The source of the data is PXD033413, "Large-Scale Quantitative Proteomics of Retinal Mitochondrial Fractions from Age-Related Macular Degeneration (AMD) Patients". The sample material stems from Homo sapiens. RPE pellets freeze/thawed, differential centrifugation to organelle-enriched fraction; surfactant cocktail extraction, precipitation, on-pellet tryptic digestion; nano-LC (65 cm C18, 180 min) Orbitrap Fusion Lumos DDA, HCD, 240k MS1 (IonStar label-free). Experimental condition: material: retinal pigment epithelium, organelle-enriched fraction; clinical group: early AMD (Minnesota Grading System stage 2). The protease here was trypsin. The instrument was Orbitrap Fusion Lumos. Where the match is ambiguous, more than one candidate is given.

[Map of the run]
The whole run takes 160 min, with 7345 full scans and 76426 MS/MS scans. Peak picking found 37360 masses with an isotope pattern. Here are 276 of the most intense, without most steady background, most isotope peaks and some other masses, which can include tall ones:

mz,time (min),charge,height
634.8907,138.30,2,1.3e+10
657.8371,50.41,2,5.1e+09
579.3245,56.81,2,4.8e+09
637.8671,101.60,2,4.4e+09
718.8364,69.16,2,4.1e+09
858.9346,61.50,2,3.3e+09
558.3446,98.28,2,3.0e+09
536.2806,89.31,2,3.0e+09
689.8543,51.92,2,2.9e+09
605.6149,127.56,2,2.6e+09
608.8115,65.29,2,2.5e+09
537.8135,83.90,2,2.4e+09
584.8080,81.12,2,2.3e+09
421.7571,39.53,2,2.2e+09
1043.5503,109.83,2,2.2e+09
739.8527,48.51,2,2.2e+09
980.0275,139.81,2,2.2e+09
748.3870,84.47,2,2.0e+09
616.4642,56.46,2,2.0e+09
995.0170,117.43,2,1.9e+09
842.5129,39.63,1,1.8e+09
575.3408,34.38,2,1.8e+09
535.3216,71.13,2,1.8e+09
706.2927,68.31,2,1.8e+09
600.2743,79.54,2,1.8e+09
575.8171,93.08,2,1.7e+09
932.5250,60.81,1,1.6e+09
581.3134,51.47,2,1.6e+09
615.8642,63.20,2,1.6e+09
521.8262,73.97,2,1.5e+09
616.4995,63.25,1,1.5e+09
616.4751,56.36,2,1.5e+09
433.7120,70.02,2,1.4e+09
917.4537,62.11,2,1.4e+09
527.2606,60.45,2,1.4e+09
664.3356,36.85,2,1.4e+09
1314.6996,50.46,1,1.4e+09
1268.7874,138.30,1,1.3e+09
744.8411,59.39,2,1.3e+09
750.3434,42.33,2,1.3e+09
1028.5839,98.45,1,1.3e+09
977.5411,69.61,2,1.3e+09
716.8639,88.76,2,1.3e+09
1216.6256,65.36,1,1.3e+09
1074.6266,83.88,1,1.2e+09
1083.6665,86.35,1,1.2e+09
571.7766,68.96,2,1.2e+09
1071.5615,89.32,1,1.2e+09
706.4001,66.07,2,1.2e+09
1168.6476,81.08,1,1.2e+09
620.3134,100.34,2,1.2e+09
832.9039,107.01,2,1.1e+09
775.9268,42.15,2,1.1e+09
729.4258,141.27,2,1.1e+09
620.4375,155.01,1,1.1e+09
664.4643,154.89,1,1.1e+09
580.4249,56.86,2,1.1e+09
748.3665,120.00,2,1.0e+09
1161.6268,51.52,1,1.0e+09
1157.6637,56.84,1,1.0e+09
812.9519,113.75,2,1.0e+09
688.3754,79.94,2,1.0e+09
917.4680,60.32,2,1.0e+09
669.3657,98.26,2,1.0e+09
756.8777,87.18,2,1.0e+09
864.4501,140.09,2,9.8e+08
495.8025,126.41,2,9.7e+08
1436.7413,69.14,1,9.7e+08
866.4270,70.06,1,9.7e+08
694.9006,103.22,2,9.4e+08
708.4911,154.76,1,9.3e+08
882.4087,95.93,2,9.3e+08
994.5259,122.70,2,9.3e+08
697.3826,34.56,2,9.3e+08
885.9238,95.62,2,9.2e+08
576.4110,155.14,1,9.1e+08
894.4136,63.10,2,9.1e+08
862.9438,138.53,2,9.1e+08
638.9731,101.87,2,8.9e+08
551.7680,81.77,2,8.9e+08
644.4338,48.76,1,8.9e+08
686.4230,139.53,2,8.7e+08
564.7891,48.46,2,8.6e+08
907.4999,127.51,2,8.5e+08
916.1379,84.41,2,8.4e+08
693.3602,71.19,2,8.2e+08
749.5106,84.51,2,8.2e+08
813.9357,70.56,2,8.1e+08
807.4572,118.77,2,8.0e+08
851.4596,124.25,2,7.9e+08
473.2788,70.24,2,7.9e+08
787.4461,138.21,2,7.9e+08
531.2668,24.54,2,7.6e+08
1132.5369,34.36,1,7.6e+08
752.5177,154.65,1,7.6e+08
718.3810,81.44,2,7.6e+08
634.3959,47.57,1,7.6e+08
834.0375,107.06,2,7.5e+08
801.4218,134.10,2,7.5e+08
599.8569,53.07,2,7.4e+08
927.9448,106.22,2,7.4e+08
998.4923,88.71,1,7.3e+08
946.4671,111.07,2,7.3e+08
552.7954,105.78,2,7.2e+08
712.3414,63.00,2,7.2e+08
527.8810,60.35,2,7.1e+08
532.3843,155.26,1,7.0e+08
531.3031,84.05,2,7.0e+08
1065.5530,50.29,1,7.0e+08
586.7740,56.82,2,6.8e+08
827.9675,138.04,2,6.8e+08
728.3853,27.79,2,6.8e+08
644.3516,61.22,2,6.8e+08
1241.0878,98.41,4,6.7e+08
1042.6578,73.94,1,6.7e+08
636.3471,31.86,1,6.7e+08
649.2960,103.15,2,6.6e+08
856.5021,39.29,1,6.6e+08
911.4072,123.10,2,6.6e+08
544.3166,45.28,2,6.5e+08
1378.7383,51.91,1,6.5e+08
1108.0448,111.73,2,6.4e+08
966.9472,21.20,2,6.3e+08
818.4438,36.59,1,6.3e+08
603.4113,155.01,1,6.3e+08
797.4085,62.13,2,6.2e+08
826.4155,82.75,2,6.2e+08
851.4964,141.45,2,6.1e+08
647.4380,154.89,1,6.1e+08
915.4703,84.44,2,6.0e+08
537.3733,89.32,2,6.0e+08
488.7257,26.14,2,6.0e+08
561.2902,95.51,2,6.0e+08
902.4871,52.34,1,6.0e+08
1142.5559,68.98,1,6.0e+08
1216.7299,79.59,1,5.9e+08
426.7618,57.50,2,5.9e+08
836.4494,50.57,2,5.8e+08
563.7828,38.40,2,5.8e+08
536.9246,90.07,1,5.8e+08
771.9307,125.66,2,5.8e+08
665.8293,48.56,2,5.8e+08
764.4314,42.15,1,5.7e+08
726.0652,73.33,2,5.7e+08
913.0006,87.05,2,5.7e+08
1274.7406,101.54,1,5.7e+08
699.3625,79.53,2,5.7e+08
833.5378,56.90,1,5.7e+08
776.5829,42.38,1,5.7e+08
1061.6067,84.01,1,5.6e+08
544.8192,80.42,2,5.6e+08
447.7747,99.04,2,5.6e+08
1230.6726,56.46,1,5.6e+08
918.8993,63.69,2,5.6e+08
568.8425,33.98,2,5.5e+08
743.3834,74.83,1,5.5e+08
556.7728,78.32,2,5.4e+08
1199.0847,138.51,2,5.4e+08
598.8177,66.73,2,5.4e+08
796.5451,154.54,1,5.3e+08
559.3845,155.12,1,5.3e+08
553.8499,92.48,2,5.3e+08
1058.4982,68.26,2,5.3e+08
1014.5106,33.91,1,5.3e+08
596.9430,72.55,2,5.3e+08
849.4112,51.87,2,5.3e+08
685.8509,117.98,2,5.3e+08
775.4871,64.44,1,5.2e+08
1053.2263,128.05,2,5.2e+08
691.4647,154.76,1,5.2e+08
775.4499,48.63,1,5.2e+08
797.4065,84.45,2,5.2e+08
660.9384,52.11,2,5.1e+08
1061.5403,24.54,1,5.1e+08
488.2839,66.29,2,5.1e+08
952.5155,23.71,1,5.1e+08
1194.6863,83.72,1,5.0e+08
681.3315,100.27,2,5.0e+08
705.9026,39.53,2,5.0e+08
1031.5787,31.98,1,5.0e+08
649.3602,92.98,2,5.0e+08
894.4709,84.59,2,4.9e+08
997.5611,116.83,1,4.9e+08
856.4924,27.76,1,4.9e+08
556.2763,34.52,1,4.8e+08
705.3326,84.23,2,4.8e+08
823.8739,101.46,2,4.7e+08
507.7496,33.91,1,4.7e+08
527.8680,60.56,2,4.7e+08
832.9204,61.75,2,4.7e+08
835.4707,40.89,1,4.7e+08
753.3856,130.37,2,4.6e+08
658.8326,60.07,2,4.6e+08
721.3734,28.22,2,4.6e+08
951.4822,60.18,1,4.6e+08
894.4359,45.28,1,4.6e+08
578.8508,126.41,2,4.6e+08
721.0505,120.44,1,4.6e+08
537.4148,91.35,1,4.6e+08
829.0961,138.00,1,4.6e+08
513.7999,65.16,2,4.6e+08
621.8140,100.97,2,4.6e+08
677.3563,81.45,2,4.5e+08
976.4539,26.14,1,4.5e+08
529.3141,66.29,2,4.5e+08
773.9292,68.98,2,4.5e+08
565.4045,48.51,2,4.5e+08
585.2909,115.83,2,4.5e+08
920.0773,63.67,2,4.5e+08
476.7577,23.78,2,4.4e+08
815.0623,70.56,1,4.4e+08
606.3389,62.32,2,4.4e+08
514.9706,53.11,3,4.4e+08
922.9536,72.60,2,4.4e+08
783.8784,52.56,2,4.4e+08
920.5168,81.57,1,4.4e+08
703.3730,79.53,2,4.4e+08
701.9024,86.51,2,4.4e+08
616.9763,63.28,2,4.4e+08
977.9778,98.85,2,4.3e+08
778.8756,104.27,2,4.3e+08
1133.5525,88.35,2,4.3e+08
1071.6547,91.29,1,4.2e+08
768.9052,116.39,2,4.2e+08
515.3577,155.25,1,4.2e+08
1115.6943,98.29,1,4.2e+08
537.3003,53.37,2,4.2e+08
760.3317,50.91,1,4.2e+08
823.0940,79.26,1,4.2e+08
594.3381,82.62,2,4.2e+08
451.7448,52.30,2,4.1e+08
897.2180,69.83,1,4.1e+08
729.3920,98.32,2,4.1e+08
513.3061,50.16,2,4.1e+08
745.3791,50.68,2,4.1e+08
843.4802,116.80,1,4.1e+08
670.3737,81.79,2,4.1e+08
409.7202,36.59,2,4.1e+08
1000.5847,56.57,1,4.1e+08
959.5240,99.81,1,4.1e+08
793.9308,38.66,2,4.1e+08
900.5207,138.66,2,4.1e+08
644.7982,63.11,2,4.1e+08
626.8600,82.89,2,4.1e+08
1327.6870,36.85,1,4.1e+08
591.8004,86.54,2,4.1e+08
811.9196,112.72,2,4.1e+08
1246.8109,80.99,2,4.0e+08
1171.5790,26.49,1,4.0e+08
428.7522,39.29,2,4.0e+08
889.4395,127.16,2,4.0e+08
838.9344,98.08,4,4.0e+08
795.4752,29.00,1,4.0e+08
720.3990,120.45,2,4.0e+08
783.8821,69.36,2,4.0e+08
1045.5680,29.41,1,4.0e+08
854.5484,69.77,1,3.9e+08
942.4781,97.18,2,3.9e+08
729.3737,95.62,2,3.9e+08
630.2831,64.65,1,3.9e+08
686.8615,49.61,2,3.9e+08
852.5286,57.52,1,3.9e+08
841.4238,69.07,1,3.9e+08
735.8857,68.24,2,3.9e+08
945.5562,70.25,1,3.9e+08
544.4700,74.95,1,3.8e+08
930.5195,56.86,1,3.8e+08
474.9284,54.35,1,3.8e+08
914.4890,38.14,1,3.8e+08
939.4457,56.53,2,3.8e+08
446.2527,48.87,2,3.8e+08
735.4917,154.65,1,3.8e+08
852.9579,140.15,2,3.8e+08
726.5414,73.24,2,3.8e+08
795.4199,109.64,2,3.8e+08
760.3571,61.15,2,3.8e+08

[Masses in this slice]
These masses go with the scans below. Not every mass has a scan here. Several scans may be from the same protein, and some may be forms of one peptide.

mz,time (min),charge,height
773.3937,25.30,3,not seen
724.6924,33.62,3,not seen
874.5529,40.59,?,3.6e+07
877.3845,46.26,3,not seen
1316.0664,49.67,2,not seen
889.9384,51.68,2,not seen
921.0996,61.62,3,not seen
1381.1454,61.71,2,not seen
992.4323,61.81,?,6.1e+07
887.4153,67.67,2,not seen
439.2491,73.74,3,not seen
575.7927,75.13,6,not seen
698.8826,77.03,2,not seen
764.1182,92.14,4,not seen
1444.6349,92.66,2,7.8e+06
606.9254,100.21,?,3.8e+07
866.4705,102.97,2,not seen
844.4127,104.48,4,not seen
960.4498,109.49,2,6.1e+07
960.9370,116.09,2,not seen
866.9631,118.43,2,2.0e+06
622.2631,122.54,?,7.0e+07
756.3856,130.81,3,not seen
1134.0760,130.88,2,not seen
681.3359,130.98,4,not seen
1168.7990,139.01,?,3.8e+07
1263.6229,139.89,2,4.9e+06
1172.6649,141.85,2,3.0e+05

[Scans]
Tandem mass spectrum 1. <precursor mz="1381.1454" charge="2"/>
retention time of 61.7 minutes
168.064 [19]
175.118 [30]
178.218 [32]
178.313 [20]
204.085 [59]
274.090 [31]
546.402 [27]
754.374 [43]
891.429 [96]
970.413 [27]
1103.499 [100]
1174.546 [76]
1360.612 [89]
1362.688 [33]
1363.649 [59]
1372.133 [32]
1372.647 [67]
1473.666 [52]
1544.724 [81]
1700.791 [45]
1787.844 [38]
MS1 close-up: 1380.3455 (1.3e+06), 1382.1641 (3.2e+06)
Identified fragments: y1 (175.118), y6 (754.374), y7 (891.429), y9 (1103.499), y10 (1174.546), y12 (1360.612), precursor-H2O^2 (1372.133), precursor-NH3^2 (1372.647), y13 (1473.666), y14 (1544.724), y16 (1700.791), y17 (1787.844)
Candidate peptides: {"LTGSSAQEEASGVALGEAPDHSYESLR": "90%"}

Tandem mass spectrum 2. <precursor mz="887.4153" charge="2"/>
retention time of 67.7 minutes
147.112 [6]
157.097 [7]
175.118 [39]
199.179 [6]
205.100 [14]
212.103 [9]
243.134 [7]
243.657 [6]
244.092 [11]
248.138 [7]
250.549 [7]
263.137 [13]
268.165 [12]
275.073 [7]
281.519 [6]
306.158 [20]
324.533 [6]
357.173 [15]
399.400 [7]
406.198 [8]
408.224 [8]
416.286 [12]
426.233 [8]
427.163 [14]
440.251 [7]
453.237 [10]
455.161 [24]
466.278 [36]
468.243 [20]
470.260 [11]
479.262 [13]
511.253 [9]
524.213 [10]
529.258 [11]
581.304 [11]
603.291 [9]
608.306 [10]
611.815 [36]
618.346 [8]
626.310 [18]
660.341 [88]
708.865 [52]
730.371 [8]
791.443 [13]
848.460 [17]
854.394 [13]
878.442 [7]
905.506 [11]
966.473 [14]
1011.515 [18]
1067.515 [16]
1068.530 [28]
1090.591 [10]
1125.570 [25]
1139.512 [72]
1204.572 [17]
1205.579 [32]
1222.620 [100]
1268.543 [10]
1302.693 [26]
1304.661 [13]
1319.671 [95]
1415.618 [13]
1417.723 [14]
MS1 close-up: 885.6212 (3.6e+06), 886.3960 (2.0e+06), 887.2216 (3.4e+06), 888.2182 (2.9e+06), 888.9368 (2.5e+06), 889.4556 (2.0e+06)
Identified fragments: y1 (175.118), internal PGG (212.103), internal GPI (268.165), a4 (427.163), b4 (455.161), y3 (466.278), y4 (581.304), y11^2 (611.815), y12^2 (660.341), y13^2 (708.865), y6 (791.443), y7 (848.460), y8 (1011.515), y10 (1125.570), y11-NH3 (1205.579), y11 (1222.620), y12 (1319.671)
Candidate peptides: {"(pyro)-QDMPPPGGYGPIDYKR": "99%"}
Likely co-fragmented peptide: GGELLVHTGFLGSSQDR, charge 2, m/z 886.95; its peaks: b3 (244.092), b5 (470.260), y10 (1067.515), y11 (1204.572)

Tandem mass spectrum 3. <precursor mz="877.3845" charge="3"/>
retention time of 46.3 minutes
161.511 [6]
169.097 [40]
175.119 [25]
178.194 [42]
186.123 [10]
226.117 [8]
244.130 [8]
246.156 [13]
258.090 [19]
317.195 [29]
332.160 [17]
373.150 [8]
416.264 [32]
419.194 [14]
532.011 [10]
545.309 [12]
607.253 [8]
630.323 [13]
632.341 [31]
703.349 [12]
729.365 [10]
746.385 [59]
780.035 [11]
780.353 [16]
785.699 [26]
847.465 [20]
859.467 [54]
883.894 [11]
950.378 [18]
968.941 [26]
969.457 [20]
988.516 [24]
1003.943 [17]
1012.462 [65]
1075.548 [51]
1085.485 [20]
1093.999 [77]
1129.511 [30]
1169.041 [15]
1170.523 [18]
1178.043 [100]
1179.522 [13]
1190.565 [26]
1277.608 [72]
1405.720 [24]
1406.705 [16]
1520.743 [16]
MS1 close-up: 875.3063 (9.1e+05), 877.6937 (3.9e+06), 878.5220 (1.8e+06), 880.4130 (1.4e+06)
Identified fragments: internal PA (169.097), y1 (175.119), internal DK (244.130), y2 (246.156), b3-H2O (258.090), y3 (317.195), internal PAY (332.160), b4 (373.150), y4 (416.264), internal PAYS (419.194), y5 (545.309), b6 (607.253), y6 (632.341), y13^2 (703.349), y7-NH3 (729.365), y7 (746.385), y22^3 (785.699), y8 (859.467), y18^2 (968.941), y9 (988.516), y19-NH3^2 (1003.943), y19^2 (1012.462), y10 (1075.548), y20-NH3^2 (1085.485), y20^2 (1093.999), y21^2 (1129.511), y22-H2O^2 (1169.041), y22^2 (1178.043), y11 (1190.565), y12 (1277.608), y13 (1405.720), y14 (1520.743)
Candidate peptides: {"GSMPAYSGNNMDKSDSELNSEVAAR": "99%"}

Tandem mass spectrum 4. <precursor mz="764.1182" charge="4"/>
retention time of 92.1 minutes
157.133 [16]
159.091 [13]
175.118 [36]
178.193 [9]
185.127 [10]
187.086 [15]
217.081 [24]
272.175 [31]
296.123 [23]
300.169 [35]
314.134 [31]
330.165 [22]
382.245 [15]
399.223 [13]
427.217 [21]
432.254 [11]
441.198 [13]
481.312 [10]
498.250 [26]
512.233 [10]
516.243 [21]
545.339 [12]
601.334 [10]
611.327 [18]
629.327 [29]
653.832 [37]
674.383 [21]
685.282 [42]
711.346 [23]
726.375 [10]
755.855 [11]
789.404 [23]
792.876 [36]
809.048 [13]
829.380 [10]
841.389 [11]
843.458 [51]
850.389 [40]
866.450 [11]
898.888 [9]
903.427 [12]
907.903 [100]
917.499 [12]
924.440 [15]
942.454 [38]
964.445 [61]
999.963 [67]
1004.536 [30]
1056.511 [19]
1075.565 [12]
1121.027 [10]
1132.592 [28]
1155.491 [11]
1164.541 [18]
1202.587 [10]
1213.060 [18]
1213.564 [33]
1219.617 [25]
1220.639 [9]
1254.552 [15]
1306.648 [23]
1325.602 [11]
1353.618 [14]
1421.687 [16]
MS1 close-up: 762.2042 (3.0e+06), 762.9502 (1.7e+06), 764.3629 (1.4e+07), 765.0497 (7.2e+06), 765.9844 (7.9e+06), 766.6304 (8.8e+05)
Identified fragments: internal IA-CO (157.133), immonium W (159.091), y1 (175.118), internal IA (185.127), internal SE (217.081), a2 (272.175), internal PSE-H2O (296.123), b2 (300.169), internal PSE (314.134), internal SEI (330.165), internal SEIP (427.217), y3 (432.254), b4 (516.243), y4 (545.339), a5 (601.334), b5 (629.327), y12^2 (653.832), y5 (674.383), y13^2 (711.346), b6 (726.375), y6 (789.404), y14^2 (792.876), y22^3 (809.048), y15-H2O^2 (841.389), y15^2 (850.389), y16-H2O^2 (898.888), y16^2 (907.903), y7 (917.499), b8-H2O (924.440), b8 (942.454), y17^2 (964.445), y18^2 (999.963), y8 (1004.536), y19^2 (1056.511), y9 (1075.565), y20^2 (1121.027), y10 (1132.592), y21^2 (1164.541), y11-NH3 (1202.587), y22^2 (1213.060), y22^2 iso1 (1213.564), y11 (1219.617), y12 (1306.648), y13 (1421.687)
Candidate peptides: {"LWSEIPSEIAIDDYDSSGASKDEIKER": "99%"}

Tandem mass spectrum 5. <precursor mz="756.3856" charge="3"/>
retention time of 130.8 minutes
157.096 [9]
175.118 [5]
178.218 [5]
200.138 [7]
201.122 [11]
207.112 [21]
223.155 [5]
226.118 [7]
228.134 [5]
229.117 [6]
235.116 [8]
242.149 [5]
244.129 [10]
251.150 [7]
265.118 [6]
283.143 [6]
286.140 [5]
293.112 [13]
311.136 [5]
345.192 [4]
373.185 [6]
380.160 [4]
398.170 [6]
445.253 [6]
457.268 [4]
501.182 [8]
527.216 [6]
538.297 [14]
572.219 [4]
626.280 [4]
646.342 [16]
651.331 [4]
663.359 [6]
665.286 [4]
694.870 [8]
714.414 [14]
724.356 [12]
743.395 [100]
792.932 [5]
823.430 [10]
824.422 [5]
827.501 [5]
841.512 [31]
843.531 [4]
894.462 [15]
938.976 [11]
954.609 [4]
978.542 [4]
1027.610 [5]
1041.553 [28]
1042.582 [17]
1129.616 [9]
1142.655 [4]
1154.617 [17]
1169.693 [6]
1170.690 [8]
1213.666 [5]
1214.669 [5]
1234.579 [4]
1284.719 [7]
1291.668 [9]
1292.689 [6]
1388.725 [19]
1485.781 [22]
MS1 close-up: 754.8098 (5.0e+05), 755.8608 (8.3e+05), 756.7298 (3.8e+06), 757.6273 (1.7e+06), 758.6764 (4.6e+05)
Identified fragments: b2 (157.096), y1 (175.118), internal TV (201.122), internal HL-CO (223.155), b3-H2O (226.118), internal EV (229.117), internal PH (235.116), internal AVA (242.149), b3 (244.129), internal HL (251.150), internal YE-CO (265.118), internal FY-CO (283.143), internal VAD (286.140), internal YE (293.112), internal FY (311.136), b4-H2O (373.185), internal SFY-H2O (380.160), internal SFY (398.170), internal PPHL (445.253), internal SFYE (527.216), y4 (538.297), y11^2 (646.342), internal PPHLFA (663.359), b6-H2O (665.286), y12^2 (694.870), y6 (724.356), y13^2 (743.395), y14^2 (792.932), y7 (823.430), y8 (894.462), y16^2 (938.976), y10 (1154.617), y11 (1291.668), y12 (1388.725), y13 (1485.781)
Candidate peptides: {"GVSFYEVPPHLFAVADTVYR": "99%"}

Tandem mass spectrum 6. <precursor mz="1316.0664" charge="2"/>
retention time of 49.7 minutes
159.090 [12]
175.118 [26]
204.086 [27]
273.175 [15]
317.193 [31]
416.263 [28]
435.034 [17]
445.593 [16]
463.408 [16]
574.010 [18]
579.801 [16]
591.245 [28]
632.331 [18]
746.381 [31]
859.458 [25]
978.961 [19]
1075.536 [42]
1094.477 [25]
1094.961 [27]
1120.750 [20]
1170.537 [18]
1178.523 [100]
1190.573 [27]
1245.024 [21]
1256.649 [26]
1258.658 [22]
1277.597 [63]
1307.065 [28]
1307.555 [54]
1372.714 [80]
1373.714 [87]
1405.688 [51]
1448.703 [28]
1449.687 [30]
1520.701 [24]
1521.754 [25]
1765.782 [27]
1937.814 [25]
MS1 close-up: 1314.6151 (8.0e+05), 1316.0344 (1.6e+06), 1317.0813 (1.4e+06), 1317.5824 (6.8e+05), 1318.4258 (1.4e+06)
Compared with scan 3, this peptide measures about 0.99 Da heavier. The peaks in common include that scan's y3, y4, y6, y7, y8, y10, y11 and y12. Shifted by that mass, divided by the ion's charge: that scan's y20^2 to 1094.477, y22^2 to 1178.523.
Identified fragments: y1 (175.118), y3 (317.193), y4 (416.263), y6 (632.331), y7 (746.381), y8 (859.458), y10 (1075.536), y20^2 (1094.477), y22^2 (1178.523), y11 (1190.573), y12 (1277.597), precursor-H2O^2 (1307.065), precursor-NH3^2 (1307.555), y13 (1405.688), y14 (1520.701), y16 (1765.782), y18 (1937.814)
Candidate peptides: {"GSMPAYSGN(deam)NMDKSDSELNSEVAAR": "90%", "GSMPAYSGNN(deam)MDKSDSELNSEVAAR": "5%"}

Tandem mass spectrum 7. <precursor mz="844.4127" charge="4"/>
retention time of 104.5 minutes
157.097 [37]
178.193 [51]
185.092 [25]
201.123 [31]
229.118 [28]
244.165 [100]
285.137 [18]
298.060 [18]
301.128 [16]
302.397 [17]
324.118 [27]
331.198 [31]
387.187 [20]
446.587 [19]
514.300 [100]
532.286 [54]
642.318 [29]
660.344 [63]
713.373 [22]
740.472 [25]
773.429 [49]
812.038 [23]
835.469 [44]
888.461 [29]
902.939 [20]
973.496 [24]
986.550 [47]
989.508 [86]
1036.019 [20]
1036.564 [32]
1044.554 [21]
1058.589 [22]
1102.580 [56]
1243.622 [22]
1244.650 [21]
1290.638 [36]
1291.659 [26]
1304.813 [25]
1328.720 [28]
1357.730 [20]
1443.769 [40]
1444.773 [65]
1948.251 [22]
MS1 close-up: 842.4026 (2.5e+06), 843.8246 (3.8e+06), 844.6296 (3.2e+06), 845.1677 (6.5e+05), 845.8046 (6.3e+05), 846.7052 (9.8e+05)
Identified fragments: y6 (532.286), y7 (660.344), y8 (773.429), y9 (888.461), y10 (989.508), y11 (1102.580), y22^2 (1290.638)
Candidate peptides: {"VAPYHVQYTC(cam)LHENLFHYLTDIQGSGGVR": "90%"}

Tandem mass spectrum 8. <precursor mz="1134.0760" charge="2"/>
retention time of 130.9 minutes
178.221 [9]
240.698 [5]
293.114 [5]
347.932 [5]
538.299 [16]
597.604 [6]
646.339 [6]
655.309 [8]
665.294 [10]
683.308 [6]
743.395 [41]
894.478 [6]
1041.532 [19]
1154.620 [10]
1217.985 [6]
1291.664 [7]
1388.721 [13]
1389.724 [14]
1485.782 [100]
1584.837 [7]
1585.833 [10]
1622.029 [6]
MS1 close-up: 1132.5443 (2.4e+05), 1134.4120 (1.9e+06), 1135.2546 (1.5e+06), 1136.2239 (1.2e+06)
The same neutral mass as scan 5, at another charge and at about the same time. The peaks in common include scan 5's y4, y8, y10, y11, y11^2, y12, y13 and y13^2.
Identified fragments: internal YE (293.114), y4 (538.299), y11^2 (646.339), a6 (655.309), b6-H2O (665.294), b6 (683.308), y13^2 (743.395), y8 (894.478), y9 (1041.532), y10 (1154.620), y11 (1291.664), y12 (1388.721), y12 iso1 (1389.724), y13 (1485.782), y14 (1584.837), y14 iso1 (1585.833)
Candidate peptides: {"GVSFYEVPPHLFAVADTVYR": "90%"}

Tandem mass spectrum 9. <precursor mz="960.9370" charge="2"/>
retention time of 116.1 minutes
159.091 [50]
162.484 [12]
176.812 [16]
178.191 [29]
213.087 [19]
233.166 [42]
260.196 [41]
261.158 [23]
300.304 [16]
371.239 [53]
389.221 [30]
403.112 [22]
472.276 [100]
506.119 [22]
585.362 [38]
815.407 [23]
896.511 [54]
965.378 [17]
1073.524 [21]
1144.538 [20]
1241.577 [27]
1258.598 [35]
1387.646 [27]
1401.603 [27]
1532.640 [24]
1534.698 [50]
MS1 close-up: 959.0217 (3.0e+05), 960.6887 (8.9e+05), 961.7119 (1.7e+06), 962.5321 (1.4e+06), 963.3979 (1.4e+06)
Identified fragments: internal DP (213.087), a2 (233.166), y2 (260.196), b2 (261.158), b3 (389.221), y4 (472.276), internal C(cam)N(deam)DD (506.119), y5 (585.362), y8 (896.511), y11 (1241.577), y12 (1401.603), y13 (1532.640)
Candidate peptides: {"FLQMC(cam)N(deam)DDPDVLPDLK": "95%"}

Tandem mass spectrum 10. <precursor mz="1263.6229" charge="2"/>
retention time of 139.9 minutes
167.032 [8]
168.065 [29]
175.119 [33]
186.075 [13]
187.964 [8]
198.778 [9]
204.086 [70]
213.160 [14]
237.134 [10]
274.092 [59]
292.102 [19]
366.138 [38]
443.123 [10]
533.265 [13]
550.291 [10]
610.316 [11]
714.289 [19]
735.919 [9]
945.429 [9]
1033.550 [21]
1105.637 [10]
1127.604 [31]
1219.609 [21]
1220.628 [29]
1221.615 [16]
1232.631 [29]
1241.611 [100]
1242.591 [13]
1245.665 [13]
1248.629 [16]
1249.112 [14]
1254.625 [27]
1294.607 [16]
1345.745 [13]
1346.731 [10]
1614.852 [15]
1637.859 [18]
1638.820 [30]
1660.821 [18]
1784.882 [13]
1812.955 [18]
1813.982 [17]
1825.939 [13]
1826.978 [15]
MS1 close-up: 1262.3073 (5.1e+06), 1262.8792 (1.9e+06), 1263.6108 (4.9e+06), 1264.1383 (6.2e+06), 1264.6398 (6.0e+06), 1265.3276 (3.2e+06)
Identified fragments: y1 (175.119), b4-H2O (443.123), y5 (533.265), b6 (714.289), y19^2 (1033.550), y21^2 (1127.604), y11 (1232.631), precursor-H2O^2 (1254.625), b12 (1294.607), y12 (1345.745), y15 (1614.852), b16 (1660.821), y17 (1812.955)
Candidate peptides: {"C(pyrocam)ETSPRPTPATLPVAVWFGATER": "40%", "another sequence or form": "60%"}

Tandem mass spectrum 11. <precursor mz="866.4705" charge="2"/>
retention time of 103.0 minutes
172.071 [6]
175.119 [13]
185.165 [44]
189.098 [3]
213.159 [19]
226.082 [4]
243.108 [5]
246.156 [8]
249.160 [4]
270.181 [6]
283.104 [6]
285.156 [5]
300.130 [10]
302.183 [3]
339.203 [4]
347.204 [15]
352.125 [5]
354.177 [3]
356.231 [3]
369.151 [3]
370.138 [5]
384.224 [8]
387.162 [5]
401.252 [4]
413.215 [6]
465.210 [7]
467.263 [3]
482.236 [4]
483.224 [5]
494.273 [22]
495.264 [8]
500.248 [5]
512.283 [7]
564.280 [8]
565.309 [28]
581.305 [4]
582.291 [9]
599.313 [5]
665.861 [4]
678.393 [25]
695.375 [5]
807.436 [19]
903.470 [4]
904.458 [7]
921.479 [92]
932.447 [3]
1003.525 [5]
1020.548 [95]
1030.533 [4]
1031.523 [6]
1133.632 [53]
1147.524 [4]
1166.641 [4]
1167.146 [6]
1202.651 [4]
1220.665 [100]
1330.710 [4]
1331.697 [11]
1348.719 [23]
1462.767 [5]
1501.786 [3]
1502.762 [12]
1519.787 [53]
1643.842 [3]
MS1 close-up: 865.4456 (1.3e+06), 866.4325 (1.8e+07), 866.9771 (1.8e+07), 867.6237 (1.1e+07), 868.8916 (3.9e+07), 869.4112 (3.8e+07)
Identified fragments: internal GN (172.071), y1 (175.119), a2 (185.165), b2 (213.159), internal NQ (243.108), y2 (246.156), b3 (270.181), internal IGN (285.156), internal GNQ (300.130), y3 (347.204), a4 (356.231), b4 (384.224), internal GNQS (387.162), internal IGNQ (413.215), y4 (494.273), b5 (512.283), y5 (565.309), b6-H2O (581.305), b6-NH3 (582.291), b6 (599.313), y12-H2O^2 (665.861), y6 (678.393), b7-NH3 (695.375), y7 (807.436), y8-H2O (903.470), y8-NH3 (904.458), y8 (921.479), y9-NH3 (1003.525), y9 (1020.548), y10 (1133.632), y11-H2O (1202.651), y11 (1220.665), y12-H2O (1330.710), y12-NH3 (1331.697), y12 (1348.719), y13 (1462.767), y14-H2O (1501.786), y14-NH3 (1502.762), y14 (1519.787)
Candidate peptides: {"VIGNQSLVNELAFTAR": "99%"}

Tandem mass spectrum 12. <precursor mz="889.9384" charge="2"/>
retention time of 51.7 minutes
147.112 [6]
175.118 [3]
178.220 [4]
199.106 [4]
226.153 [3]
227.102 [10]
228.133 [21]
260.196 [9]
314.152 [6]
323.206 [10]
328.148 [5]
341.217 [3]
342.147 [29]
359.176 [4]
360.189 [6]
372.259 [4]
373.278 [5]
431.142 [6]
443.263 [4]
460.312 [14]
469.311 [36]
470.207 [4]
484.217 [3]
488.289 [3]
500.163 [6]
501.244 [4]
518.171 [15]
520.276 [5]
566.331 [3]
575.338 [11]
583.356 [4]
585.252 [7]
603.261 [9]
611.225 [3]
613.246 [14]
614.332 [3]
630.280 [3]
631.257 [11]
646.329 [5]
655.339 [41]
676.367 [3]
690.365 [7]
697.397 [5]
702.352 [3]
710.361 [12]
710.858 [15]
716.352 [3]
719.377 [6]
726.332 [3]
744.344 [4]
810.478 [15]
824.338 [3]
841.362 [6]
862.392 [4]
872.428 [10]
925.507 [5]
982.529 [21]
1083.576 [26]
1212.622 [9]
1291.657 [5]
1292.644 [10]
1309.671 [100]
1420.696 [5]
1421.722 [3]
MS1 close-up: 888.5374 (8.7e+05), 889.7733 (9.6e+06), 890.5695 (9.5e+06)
Identified fragments: y1 (147.112), internal PE-CO (199.106), internal PK (226.153), internal PE (227.102), internal LN (228.133), internal PPK (323.206), internal PET (328.148), b3 (359.176), y3 (372.259), y4 (469.311), b4 (470.207), y5-NH3 (566.331), y5 (583.356), y12-H2O^2 (646.329), y12^2 (655.339), y6 (697.397), y13-NH3^2 (702.352), y13^2 (710.858), y7 (810.478), y8 (925.507), y9 (982.529), y10 (1083.576), y11 (1212.622), y12-H2O (1291.657), y12-NH3 (1292.644), y12 (1309.671), y13 (1420.696)
Candidate peptides: {"C(cam)VVQ(-nh3)PETGDLNNPPKK": "70%", "another sequence or form": "30%"}

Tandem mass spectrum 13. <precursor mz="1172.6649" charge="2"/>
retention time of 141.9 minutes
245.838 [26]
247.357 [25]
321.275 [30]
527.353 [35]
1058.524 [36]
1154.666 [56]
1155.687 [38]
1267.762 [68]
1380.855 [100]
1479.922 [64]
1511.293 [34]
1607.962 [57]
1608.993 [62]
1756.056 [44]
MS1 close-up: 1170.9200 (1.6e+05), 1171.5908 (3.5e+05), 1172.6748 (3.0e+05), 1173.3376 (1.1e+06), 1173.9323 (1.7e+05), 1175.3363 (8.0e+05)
Identified fragments: y5 (527.353), y12 (1267.762), y13 (1380.855), y14 (1479.922), y15 (1607.962)
Candidate peptides: {"FVDDLFQVILSTSRPVPLAVK": "90%"}

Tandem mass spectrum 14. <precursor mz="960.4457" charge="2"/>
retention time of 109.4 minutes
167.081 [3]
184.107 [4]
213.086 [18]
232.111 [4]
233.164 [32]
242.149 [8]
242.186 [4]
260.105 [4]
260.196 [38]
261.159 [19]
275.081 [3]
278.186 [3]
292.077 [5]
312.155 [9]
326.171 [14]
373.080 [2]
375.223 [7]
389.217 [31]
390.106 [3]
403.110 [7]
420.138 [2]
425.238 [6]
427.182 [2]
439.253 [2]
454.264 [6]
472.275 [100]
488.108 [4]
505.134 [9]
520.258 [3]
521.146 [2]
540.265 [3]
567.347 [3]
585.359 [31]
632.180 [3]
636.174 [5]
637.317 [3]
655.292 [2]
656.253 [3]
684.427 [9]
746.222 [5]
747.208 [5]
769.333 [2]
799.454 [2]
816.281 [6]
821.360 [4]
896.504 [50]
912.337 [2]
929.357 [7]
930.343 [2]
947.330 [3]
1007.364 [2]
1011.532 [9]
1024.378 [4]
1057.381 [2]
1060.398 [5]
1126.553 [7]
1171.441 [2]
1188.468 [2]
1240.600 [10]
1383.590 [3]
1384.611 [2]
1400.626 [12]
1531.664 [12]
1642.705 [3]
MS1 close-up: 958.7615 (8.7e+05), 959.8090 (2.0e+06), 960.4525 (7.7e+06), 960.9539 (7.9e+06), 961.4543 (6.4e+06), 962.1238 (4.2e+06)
Compared with scan 9, this peptide measures about 0.98 Da lighter. Recurring here: that scan's b2, b3, y2, y4, y5 and y8. Shifted by that mass: that scan's y11 to 1240.600, y12 to 1400.626, y13 to 1531.664.
Identified fragments: internal DP (213.086), internal QM-CO (232.111), a2 (233.164), internal LQ (242.149), y2-H2O (242.186), internal QM (260.105), y2 (260.196), b2 (261.159), internal C(cam)N (275.081), internal MC(cam) (292.077), internal PDV (312.155), internal LPD (326.171), y3 (375.223), b3 (389.217), internal C(cam)ND (390.106), internal QMC(cam) (420.138), internal PDVL (425.238), internal DPDV (427.182), internal LPDL (439.253), y4-H2O (454.264), y4 (472.275), internal C(cam)NDD (505.134), b4 (520.258), internal MC(cam)ND (521.146), y5-H2O (567.347), y5 (585.359), internal PDVLPD (637.317), y6 (684.427), y7 (799.454), y14-H2O^2 (821.360), y8 (896.504), b8-NH3 (1007.364), y9 (1011.532), b8 (1024.378), y10 (1126.553), y11 (1240.600), y12 (1400.626), y13 (1531.664)
Candidate peptides: {"FLQMC(cam)NDDPDVLPDLK": "99%"}

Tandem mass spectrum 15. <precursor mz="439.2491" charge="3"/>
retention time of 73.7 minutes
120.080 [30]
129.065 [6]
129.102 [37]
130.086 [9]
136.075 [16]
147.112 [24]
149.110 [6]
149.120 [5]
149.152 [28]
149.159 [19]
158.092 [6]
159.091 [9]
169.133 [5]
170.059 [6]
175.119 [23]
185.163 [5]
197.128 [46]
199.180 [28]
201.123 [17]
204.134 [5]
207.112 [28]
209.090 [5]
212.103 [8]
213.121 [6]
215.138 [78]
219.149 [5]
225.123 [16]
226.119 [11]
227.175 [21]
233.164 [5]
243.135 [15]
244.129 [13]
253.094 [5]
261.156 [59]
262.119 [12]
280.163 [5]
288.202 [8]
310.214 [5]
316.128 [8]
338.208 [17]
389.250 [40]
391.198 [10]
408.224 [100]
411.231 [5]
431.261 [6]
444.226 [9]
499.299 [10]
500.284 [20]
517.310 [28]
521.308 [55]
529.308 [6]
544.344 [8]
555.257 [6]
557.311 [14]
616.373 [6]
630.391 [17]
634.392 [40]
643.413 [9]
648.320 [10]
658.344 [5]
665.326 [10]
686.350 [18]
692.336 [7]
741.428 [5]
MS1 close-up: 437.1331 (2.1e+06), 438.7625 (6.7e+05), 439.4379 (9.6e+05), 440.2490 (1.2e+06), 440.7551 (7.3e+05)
Identified fragments: b2^2 (158.092), immonium W (159.091), y1 (175.119), y2 (288.202), y3 (389.250), b3 (444.226), y4-H2O (499.299), y4-NH3 (500.284), y4 (517.310), b4 (557.311), y5 (630.391), b5 (686.350), y6-H2O (741.428)
Candidate peptides: {"KWEIELQTLR": "99%"}

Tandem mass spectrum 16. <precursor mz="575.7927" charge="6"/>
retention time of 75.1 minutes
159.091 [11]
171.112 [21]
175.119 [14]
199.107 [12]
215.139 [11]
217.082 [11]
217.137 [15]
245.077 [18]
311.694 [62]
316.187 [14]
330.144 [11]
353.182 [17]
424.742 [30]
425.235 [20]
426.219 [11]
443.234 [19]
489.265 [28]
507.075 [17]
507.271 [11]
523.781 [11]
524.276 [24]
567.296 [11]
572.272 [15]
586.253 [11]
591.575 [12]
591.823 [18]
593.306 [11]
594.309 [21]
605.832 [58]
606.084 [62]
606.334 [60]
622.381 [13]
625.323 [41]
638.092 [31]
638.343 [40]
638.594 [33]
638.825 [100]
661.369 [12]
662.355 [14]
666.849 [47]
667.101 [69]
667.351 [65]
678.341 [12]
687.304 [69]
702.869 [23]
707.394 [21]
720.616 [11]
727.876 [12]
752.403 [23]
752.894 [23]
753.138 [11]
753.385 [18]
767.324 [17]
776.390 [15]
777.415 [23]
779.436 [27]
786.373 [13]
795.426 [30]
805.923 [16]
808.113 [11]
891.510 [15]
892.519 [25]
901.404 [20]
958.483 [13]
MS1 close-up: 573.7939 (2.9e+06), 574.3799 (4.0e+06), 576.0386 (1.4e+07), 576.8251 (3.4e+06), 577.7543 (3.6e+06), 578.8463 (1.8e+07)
Identified fragments: immonium W (159.091), a2 (171.112), y1 (175.119), b2 (199.107), y5^2 (311.694), y7^2 (424.742), y11^3 (426.219), b4 (443.234), y8^2 (489.265), b5 (572.272), internal PMLED (586.253), y5 (622.381), y11^2 (638.825), b6 (687.304), y12^2 (702.869), y13^2 (752.403), b7 (786.373), b8 (901.404)
Candidate peptides: {"TPMLEDVDEGGIRPWHLVKPSDEPEPPRPR": "90%"}

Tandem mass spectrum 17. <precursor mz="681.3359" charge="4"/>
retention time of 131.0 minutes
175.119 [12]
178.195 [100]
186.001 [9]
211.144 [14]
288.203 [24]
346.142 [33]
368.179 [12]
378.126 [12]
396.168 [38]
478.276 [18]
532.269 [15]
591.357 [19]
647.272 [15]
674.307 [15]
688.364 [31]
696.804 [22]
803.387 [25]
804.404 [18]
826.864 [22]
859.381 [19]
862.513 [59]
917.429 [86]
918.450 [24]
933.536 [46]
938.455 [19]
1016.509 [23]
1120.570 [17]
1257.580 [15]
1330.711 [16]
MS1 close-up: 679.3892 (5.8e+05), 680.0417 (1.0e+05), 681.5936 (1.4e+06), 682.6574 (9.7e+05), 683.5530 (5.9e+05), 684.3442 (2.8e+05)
Identified fragments: y1 (175.119), a3 (368.179), b3 (396.168), y4 (478.276), y5 (591.357), b11^2 (647.272), b12^2 (696.804), b14^2 (826.864), y8 (862.513), y9 (933.536), y12 (1330.711)
Candidate peptides: {"(pyro)-QFHFTGWPDHGVPYHATGLLGFVR": "90%"}

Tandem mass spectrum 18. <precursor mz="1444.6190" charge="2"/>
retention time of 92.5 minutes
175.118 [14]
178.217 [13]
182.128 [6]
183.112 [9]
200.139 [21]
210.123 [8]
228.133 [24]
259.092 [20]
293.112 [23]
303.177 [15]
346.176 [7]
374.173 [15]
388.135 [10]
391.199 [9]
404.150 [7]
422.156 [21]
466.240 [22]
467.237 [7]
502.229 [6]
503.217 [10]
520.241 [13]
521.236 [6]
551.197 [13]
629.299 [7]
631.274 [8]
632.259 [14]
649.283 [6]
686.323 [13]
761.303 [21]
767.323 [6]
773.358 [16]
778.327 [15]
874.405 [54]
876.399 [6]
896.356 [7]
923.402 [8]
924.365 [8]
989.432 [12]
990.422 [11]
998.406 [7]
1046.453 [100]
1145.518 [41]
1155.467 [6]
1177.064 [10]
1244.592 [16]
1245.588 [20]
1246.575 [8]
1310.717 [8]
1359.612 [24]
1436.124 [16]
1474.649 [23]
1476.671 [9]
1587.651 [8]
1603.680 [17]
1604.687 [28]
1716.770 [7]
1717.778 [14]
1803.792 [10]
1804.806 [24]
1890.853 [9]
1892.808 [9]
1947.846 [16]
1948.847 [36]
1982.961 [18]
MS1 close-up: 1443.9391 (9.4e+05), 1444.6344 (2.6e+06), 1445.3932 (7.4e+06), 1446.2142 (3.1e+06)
Identified fragments: y1 (175.118), a2 (200.139), b2-H2O (210.123), b2 (228.133), internal EE (259.092), internal YE (293.112), y2 (303.177), b3-NH3 (374.173), internal EEE (388.135), b3 (391.199), internal YEE (422.156), y3 (466.240), b4-H2O (502.229), b4-NH3 (503.217), b4 (520.241), internal YEEE (551.197), y4 (629.299), b5-H2O (631.274), b5-NH3 (632.259), b5 (649.283), y5 (686.323), b6-NH3 (761.303), y6 (773.358), b6 (778.327), y7 (874.405), b7-NH3 (924.365), y8 (989.432), b8 (998.406), y9 (1046.453), y10 (1145.518), y11 (1244.592), y11 iso1 (1245.588), y12 (1359.612), precursor-NH3^2 (1436.124), y13 (1474.649), y14 (1603.680), y14 iso1 (1604.687), y15 (1716.770), y15 iso1 (1717.778), y16 (1803.792), y17 (1890.853), y18 (1947.846), y18 iso1 (1948.847)
Candidate peptides: {"QVYEEEYGSSLEDDVVGDTSGYYQR": "99%"}

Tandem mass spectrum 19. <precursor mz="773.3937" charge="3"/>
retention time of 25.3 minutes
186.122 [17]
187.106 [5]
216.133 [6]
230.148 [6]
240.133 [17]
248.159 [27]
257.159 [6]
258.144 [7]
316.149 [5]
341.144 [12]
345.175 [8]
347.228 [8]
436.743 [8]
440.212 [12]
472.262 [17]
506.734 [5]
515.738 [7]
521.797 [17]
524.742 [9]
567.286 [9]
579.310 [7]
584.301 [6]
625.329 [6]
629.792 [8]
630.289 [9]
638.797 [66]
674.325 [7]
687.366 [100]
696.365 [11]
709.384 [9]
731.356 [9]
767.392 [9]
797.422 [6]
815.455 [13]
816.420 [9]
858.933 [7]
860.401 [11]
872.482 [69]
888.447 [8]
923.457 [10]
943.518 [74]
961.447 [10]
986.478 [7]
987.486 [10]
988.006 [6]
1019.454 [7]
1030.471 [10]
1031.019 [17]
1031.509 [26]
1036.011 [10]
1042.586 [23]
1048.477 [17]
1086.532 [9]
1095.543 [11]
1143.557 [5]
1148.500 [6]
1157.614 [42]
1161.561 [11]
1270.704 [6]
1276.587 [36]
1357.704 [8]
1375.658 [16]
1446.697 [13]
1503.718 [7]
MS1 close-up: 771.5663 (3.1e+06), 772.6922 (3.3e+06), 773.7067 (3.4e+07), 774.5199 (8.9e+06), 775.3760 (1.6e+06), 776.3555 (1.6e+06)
Identified fragments: internal GK (186.122), internal SK (216.133), a2 (230.148), b2-H2O (240.133), y2 (248.159), internal AGK (257.159), b2 (258.144), internal SID (316.149), internal PNE (341.144), b3 (345.175), y3 (347.228), y8^2 (436.743), internal PNEV (440.212), y9^2 (472.262), b9-H2O^2 (515.738), y10^2 (521.797), b9^2 (524.742), y11^2 (579.310), b5-H2O (584.301), b11-H2O^2 (629.792), b11-NH3^2 (630.289), b11^2 (638.797), y6 (687.366), b6 (731.356), precursor-H2O^3 (767.392), y7 (815.455), y16^2 (858.933), b7 (860.401), y8 (872.482), y17^2 (923.457), y9 (943.518), b8 (961.447), b18^2 (986.478), b9-H2O (1030.471), y19^2 (1031.019), b19^2 (1036.011), y10 (1042.586), b9 (1048.477), b20^2 (1086.532), y20^2 (1095.543), b10-H2O (1143.557), y11 (1157.614), b10 (1161.561), y12 (1270.704), b11 (1276.587), b12 (1375.658), b13 (1446.697), b14 (1503.718)
Candidate peptides: {"KESKEEETSIDVAGKPNEVTK": "99%"}

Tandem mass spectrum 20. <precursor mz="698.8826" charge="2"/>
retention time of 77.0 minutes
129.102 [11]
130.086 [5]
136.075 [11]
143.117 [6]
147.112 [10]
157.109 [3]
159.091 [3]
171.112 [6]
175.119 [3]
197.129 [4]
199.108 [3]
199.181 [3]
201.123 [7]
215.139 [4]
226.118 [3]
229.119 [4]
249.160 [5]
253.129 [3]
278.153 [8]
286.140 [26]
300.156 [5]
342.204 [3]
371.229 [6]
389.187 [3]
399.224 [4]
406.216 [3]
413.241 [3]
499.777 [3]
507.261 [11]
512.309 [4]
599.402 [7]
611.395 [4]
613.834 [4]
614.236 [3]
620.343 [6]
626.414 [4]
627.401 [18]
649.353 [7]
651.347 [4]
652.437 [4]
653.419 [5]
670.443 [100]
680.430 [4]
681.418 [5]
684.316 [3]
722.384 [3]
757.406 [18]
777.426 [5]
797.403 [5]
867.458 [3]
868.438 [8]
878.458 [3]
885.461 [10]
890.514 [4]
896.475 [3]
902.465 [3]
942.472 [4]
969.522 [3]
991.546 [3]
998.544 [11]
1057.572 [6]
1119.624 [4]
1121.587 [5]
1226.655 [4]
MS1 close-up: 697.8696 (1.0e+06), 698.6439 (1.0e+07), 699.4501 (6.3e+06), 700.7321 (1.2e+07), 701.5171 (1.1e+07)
Identified fragments: y1-H2O (129.102), y1-NH3 (130.086), a2 (143.117), y1 (147.112), b2 (171.112), y2 (278.153), b3 (286.140), internal ADL (300.156), internal DLL (342.204), a4 (371.229), y3-NH3 (389.187), b4 (399.224), y3 (406.216), internal ADLL (413.241), y8^2 (499.777), y4 (507.261), b5 (512.309), y10^2 (613.834), y5 (620.343), y11^2 (649.353), y6 (757.406), b7 (777.426), y7-H2O (867.458), y7-NH3 (868.438), y7 (885.461), b8 (890.514), b9 (991.546), y8 (998.544), b10 (1119.624), y10 (1226.655)
Candidate peptides: {"VADLLQHITQMK": "99%"}

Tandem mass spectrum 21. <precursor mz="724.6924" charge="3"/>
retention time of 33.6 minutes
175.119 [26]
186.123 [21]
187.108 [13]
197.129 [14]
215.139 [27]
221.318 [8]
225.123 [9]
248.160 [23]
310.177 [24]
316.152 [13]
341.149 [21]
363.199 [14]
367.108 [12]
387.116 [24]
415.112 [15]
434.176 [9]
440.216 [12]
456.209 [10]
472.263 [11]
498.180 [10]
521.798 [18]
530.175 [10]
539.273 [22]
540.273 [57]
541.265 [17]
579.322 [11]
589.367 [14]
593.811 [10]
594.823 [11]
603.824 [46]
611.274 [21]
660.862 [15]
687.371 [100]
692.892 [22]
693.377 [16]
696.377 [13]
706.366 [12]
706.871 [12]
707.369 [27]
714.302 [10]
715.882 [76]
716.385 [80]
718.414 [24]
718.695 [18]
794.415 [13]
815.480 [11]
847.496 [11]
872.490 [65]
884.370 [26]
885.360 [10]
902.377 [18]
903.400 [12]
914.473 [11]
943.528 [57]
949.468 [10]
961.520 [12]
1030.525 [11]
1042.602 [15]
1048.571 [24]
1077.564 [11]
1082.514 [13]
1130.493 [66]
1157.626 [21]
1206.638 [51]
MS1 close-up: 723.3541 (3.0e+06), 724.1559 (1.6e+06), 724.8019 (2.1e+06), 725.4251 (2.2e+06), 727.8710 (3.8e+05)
Identified fragments: y2 (248.160), internal SID (316.152), internal PNE (341.149), internal PNEV (440.216), b4 (456.209), y9^2 (472.263), y10^2 (521.798), internal PNEVT (541.265), y11^2 (579.322), y6 (687.371), b6 (714.302), precursor-H2O^3 (718.695), y15^2 (794.415), y7 (815.480), y8 (872.490), b8-H2O (884.370), b8-NH3 (885.360), b8 (902.377), y17-H2O^2 (914.473), y9 (943.528), y10 (1042.602), b10 (1130.493), y11 (1157.626)
Candidate peptides: {"(pyro)-ESKEEETSIDVAGKPNEVTK": "35%", "another sequence or form": "65%"}

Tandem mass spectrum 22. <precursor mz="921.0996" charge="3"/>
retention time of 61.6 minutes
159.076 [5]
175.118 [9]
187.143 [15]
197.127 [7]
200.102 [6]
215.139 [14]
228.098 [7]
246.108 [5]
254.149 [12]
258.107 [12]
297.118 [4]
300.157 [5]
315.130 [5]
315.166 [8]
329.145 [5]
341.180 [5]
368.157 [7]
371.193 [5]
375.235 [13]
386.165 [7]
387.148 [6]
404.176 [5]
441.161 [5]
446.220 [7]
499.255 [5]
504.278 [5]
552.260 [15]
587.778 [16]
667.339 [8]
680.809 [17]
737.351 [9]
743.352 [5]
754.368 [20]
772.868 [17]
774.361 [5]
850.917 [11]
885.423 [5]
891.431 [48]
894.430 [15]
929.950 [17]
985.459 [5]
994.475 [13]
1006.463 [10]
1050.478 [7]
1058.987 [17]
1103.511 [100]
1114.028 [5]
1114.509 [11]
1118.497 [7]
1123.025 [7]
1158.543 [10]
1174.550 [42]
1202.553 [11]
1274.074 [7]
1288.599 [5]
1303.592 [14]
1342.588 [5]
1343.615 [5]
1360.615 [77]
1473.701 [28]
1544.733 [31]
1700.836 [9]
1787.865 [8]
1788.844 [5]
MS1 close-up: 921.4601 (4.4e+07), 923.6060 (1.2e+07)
Same neutral mass as scan 1, at another charge and at about the same time. Shared peaks include that scan's y1, y6, y7, y9, y10, y12, y14 and y17.
Identified fragments: internal TG (159.076), y1 (175.118), a2 (187.143), b2-H2O (197.127), internal AQ (200.102), b2 (215.139), internal TGS-H2O (228.098), internal TGS (246.108), b3-H2O (254.149), internal QE (258.107), internal LGE (300.157), internal ASGV (315.166), internal AQE (329.145), b4-H2O (341.180), internal ALGE (371.193), y3 (375.235), internal QEE (387.148), b5 (446.220), b6-H2O (499.255), y4 (504.278), y9^2 (552.260), y10^2 (587.778), y5 (667.339), y12^2 (680.809), y13^2 (737.351), y6 (754.368), y14^2 (772.868), b8 (774.361), y16^2 (850.917), y17-H2O^2 (885.423), y7 (891.431), y17^2 (894.430), y18^2 (929.950), y19-H2O^2 (985.459), y19^2 (994.475), y8 (1006.463), y20-NH3^2 (1050.478), y20^2 (1058.987), y9 (1103.511), y21-H2O^2 (1114.028), y21-NH3^2 (1114.509), b12 (1118.497), y21^2 (1123.025), y22^2 (1158.543), y10 (1174.550), y25^2 (1274.074), b14 (1288.599), y11 (1303.592), y12-H2O (1342.588), y12 (1360.615), y13 (1473.701), y14 (1544.733), y16 (1700.836), y17 (1787.865)
Candidate peptides: {"LTGSSAQEEASGVALGEAPDHSYESLR": "99%"}

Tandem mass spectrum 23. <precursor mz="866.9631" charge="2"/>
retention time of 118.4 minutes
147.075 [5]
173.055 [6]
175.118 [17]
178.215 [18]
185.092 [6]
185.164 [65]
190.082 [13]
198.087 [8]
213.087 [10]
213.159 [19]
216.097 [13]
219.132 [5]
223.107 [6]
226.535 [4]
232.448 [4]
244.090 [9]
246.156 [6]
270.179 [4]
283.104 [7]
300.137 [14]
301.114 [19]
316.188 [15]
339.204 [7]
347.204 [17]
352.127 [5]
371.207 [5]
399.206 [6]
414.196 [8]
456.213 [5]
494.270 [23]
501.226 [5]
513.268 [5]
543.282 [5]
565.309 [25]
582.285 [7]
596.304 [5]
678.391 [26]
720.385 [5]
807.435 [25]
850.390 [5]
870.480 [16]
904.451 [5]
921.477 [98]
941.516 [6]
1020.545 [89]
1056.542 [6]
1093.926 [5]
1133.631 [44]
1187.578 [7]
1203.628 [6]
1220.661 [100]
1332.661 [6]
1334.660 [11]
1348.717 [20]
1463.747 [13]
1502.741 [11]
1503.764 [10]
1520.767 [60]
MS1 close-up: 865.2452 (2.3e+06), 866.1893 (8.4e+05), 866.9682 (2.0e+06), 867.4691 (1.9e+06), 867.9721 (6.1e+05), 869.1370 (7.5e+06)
Against scan 11, this peptide measures about 0.99 Da heavier. The peaks in common include scan 11's y5, y6, y7, y8, y9, y10, y11 and y12. Shifted by that mass: scan 11's b5 to 513.268, y13 to 1463.747, y14 to 1520.767.
Identified fragments: internal GN(deam) (173.055), y1 (175.118), a2 (185.164), internal QS-H2O (198.087), b2 (213.159), internal QS (216.097), internal N(deam)Q (244.090), y2 (246.156), b3 (270.179), internal GN(deam)Q (301.114), y3 (347.204), internal IGN(deam)Q (414.196), y4 (494.270), b5 (513.268), y5 (565.309), b6-H2O (582.285), y6 (678.391), y7 (807.435), y8-NH3 (904.451), y8 (921.477), y9 (1020.545), y10 (1133.631), y11-NH3 (1203.628), y11 (1220.661), y12 (1348.717), y13 (1463.747), y14 (1520.767)
Candidate peptides: {"VIGN(deam)QSLVNELAFTAR": "98%"}

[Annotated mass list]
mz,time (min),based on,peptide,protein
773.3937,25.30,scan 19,KESKEEETSIDVAGKPNEVTK,SLC16A1
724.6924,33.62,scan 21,(pyro)-ESKEEETSIDVAGKPNEVTK (only a guess),"SLC16A1, if the peptide is right"
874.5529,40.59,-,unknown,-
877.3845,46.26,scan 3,GSMPAYSGNNMDKSDSELNSEVAAR,CYBRD1
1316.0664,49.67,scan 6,GSMPAYSGN(deam)NMDKSDSELNSEVAAR (site uncertain),CYBRD1
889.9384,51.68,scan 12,C(cam)VVQ(-nh3)PETGDLNNPPKK (uncertain),"ITPR1, if the peptide is right"
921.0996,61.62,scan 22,LTGSSAQEEASGVALGEAPDHSYESLR,ECH1
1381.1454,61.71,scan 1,LTGSSAQEEASGVALGEAPDHSYESLR,ECH1
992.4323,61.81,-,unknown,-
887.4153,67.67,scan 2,(pyro)-QDMPPPGGYGPIDYKR,NDUFA13
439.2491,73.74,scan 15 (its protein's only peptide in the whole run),KWEIELQTLR,HOMER2 (rests on one peptide)
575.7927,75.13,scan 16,TPMLEDVDEGGIRPWHLVKPSDEPEPPRPR,PLXNB1
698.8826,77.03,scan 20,VADLLQHITQMK,PTPRM (or a close relative)
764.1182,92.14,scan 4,LWSEIPSEIAIDDYDSSGASKDEIKER,ITPR1
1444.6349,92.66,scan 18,QVYEEEYGSSLEDDVVGDTSGYYQR,ANXA5
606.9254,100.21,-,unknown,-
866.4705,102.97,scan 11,VIGNQSLVNELAFTAR,ECH1
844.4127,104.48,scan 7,VAPYHVQYTC(cam)LHENLFHYLTDIQGSGGVR,UNC13B
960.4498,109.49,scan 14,FLQMC(cam)NDDPDVLPDLK,OGDH
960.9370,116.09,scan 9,FLQMC(cam)N(deam)DDPDVLPDLK,OGDH
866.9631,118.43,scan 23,VIGN(deam)QSLVNELAFTAR,ECH1
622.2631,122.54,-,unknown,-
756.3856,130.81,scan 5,GVSFYEVPPHLFAVADTVYR,MYO1C
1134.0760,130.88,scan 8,GVSFYEVPPHLFAVADTVYR,MYO1C
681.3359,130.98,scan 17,(pyro)-QFHFTGWPDHGVPYHATGLLGFVR,PTPRM
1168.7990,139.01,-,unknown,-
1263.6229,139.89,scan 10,C(pyrocam)ETSPRPTPATLPVAVWFGATER (only a guess),"PLXNB1, if the peptide is right"
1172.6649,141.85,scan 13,FVDDLFQVILSTSRPVPLAVK,PLXNB1

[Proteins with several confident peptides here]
- Scans 1, 11, 22 and 23: 2 peptides of Delta(3,5)-Delta(2,4)-dienoyl-CoA isomerase, mitochondrial (ECH1, Q13011). These scans cover residues 33-59 and 215-230 of its 328 residues.
- Scans 13 and 16: 2 peptides of Plexin-B1 (PLXNB1, O43157). These scans cover residues 1870-1899 and 1932-1952 of its 2135 residues. Scan 10 may belong here too.
- Scans 17 and 20: 2 peptides of Receptor-type tyrosine-protein phosphatase mu (PTPRM, P28827). These scans cover residues 882-893 and 1055-1078 of its 1452 residues. 1 of the peptides could also come from a close relative.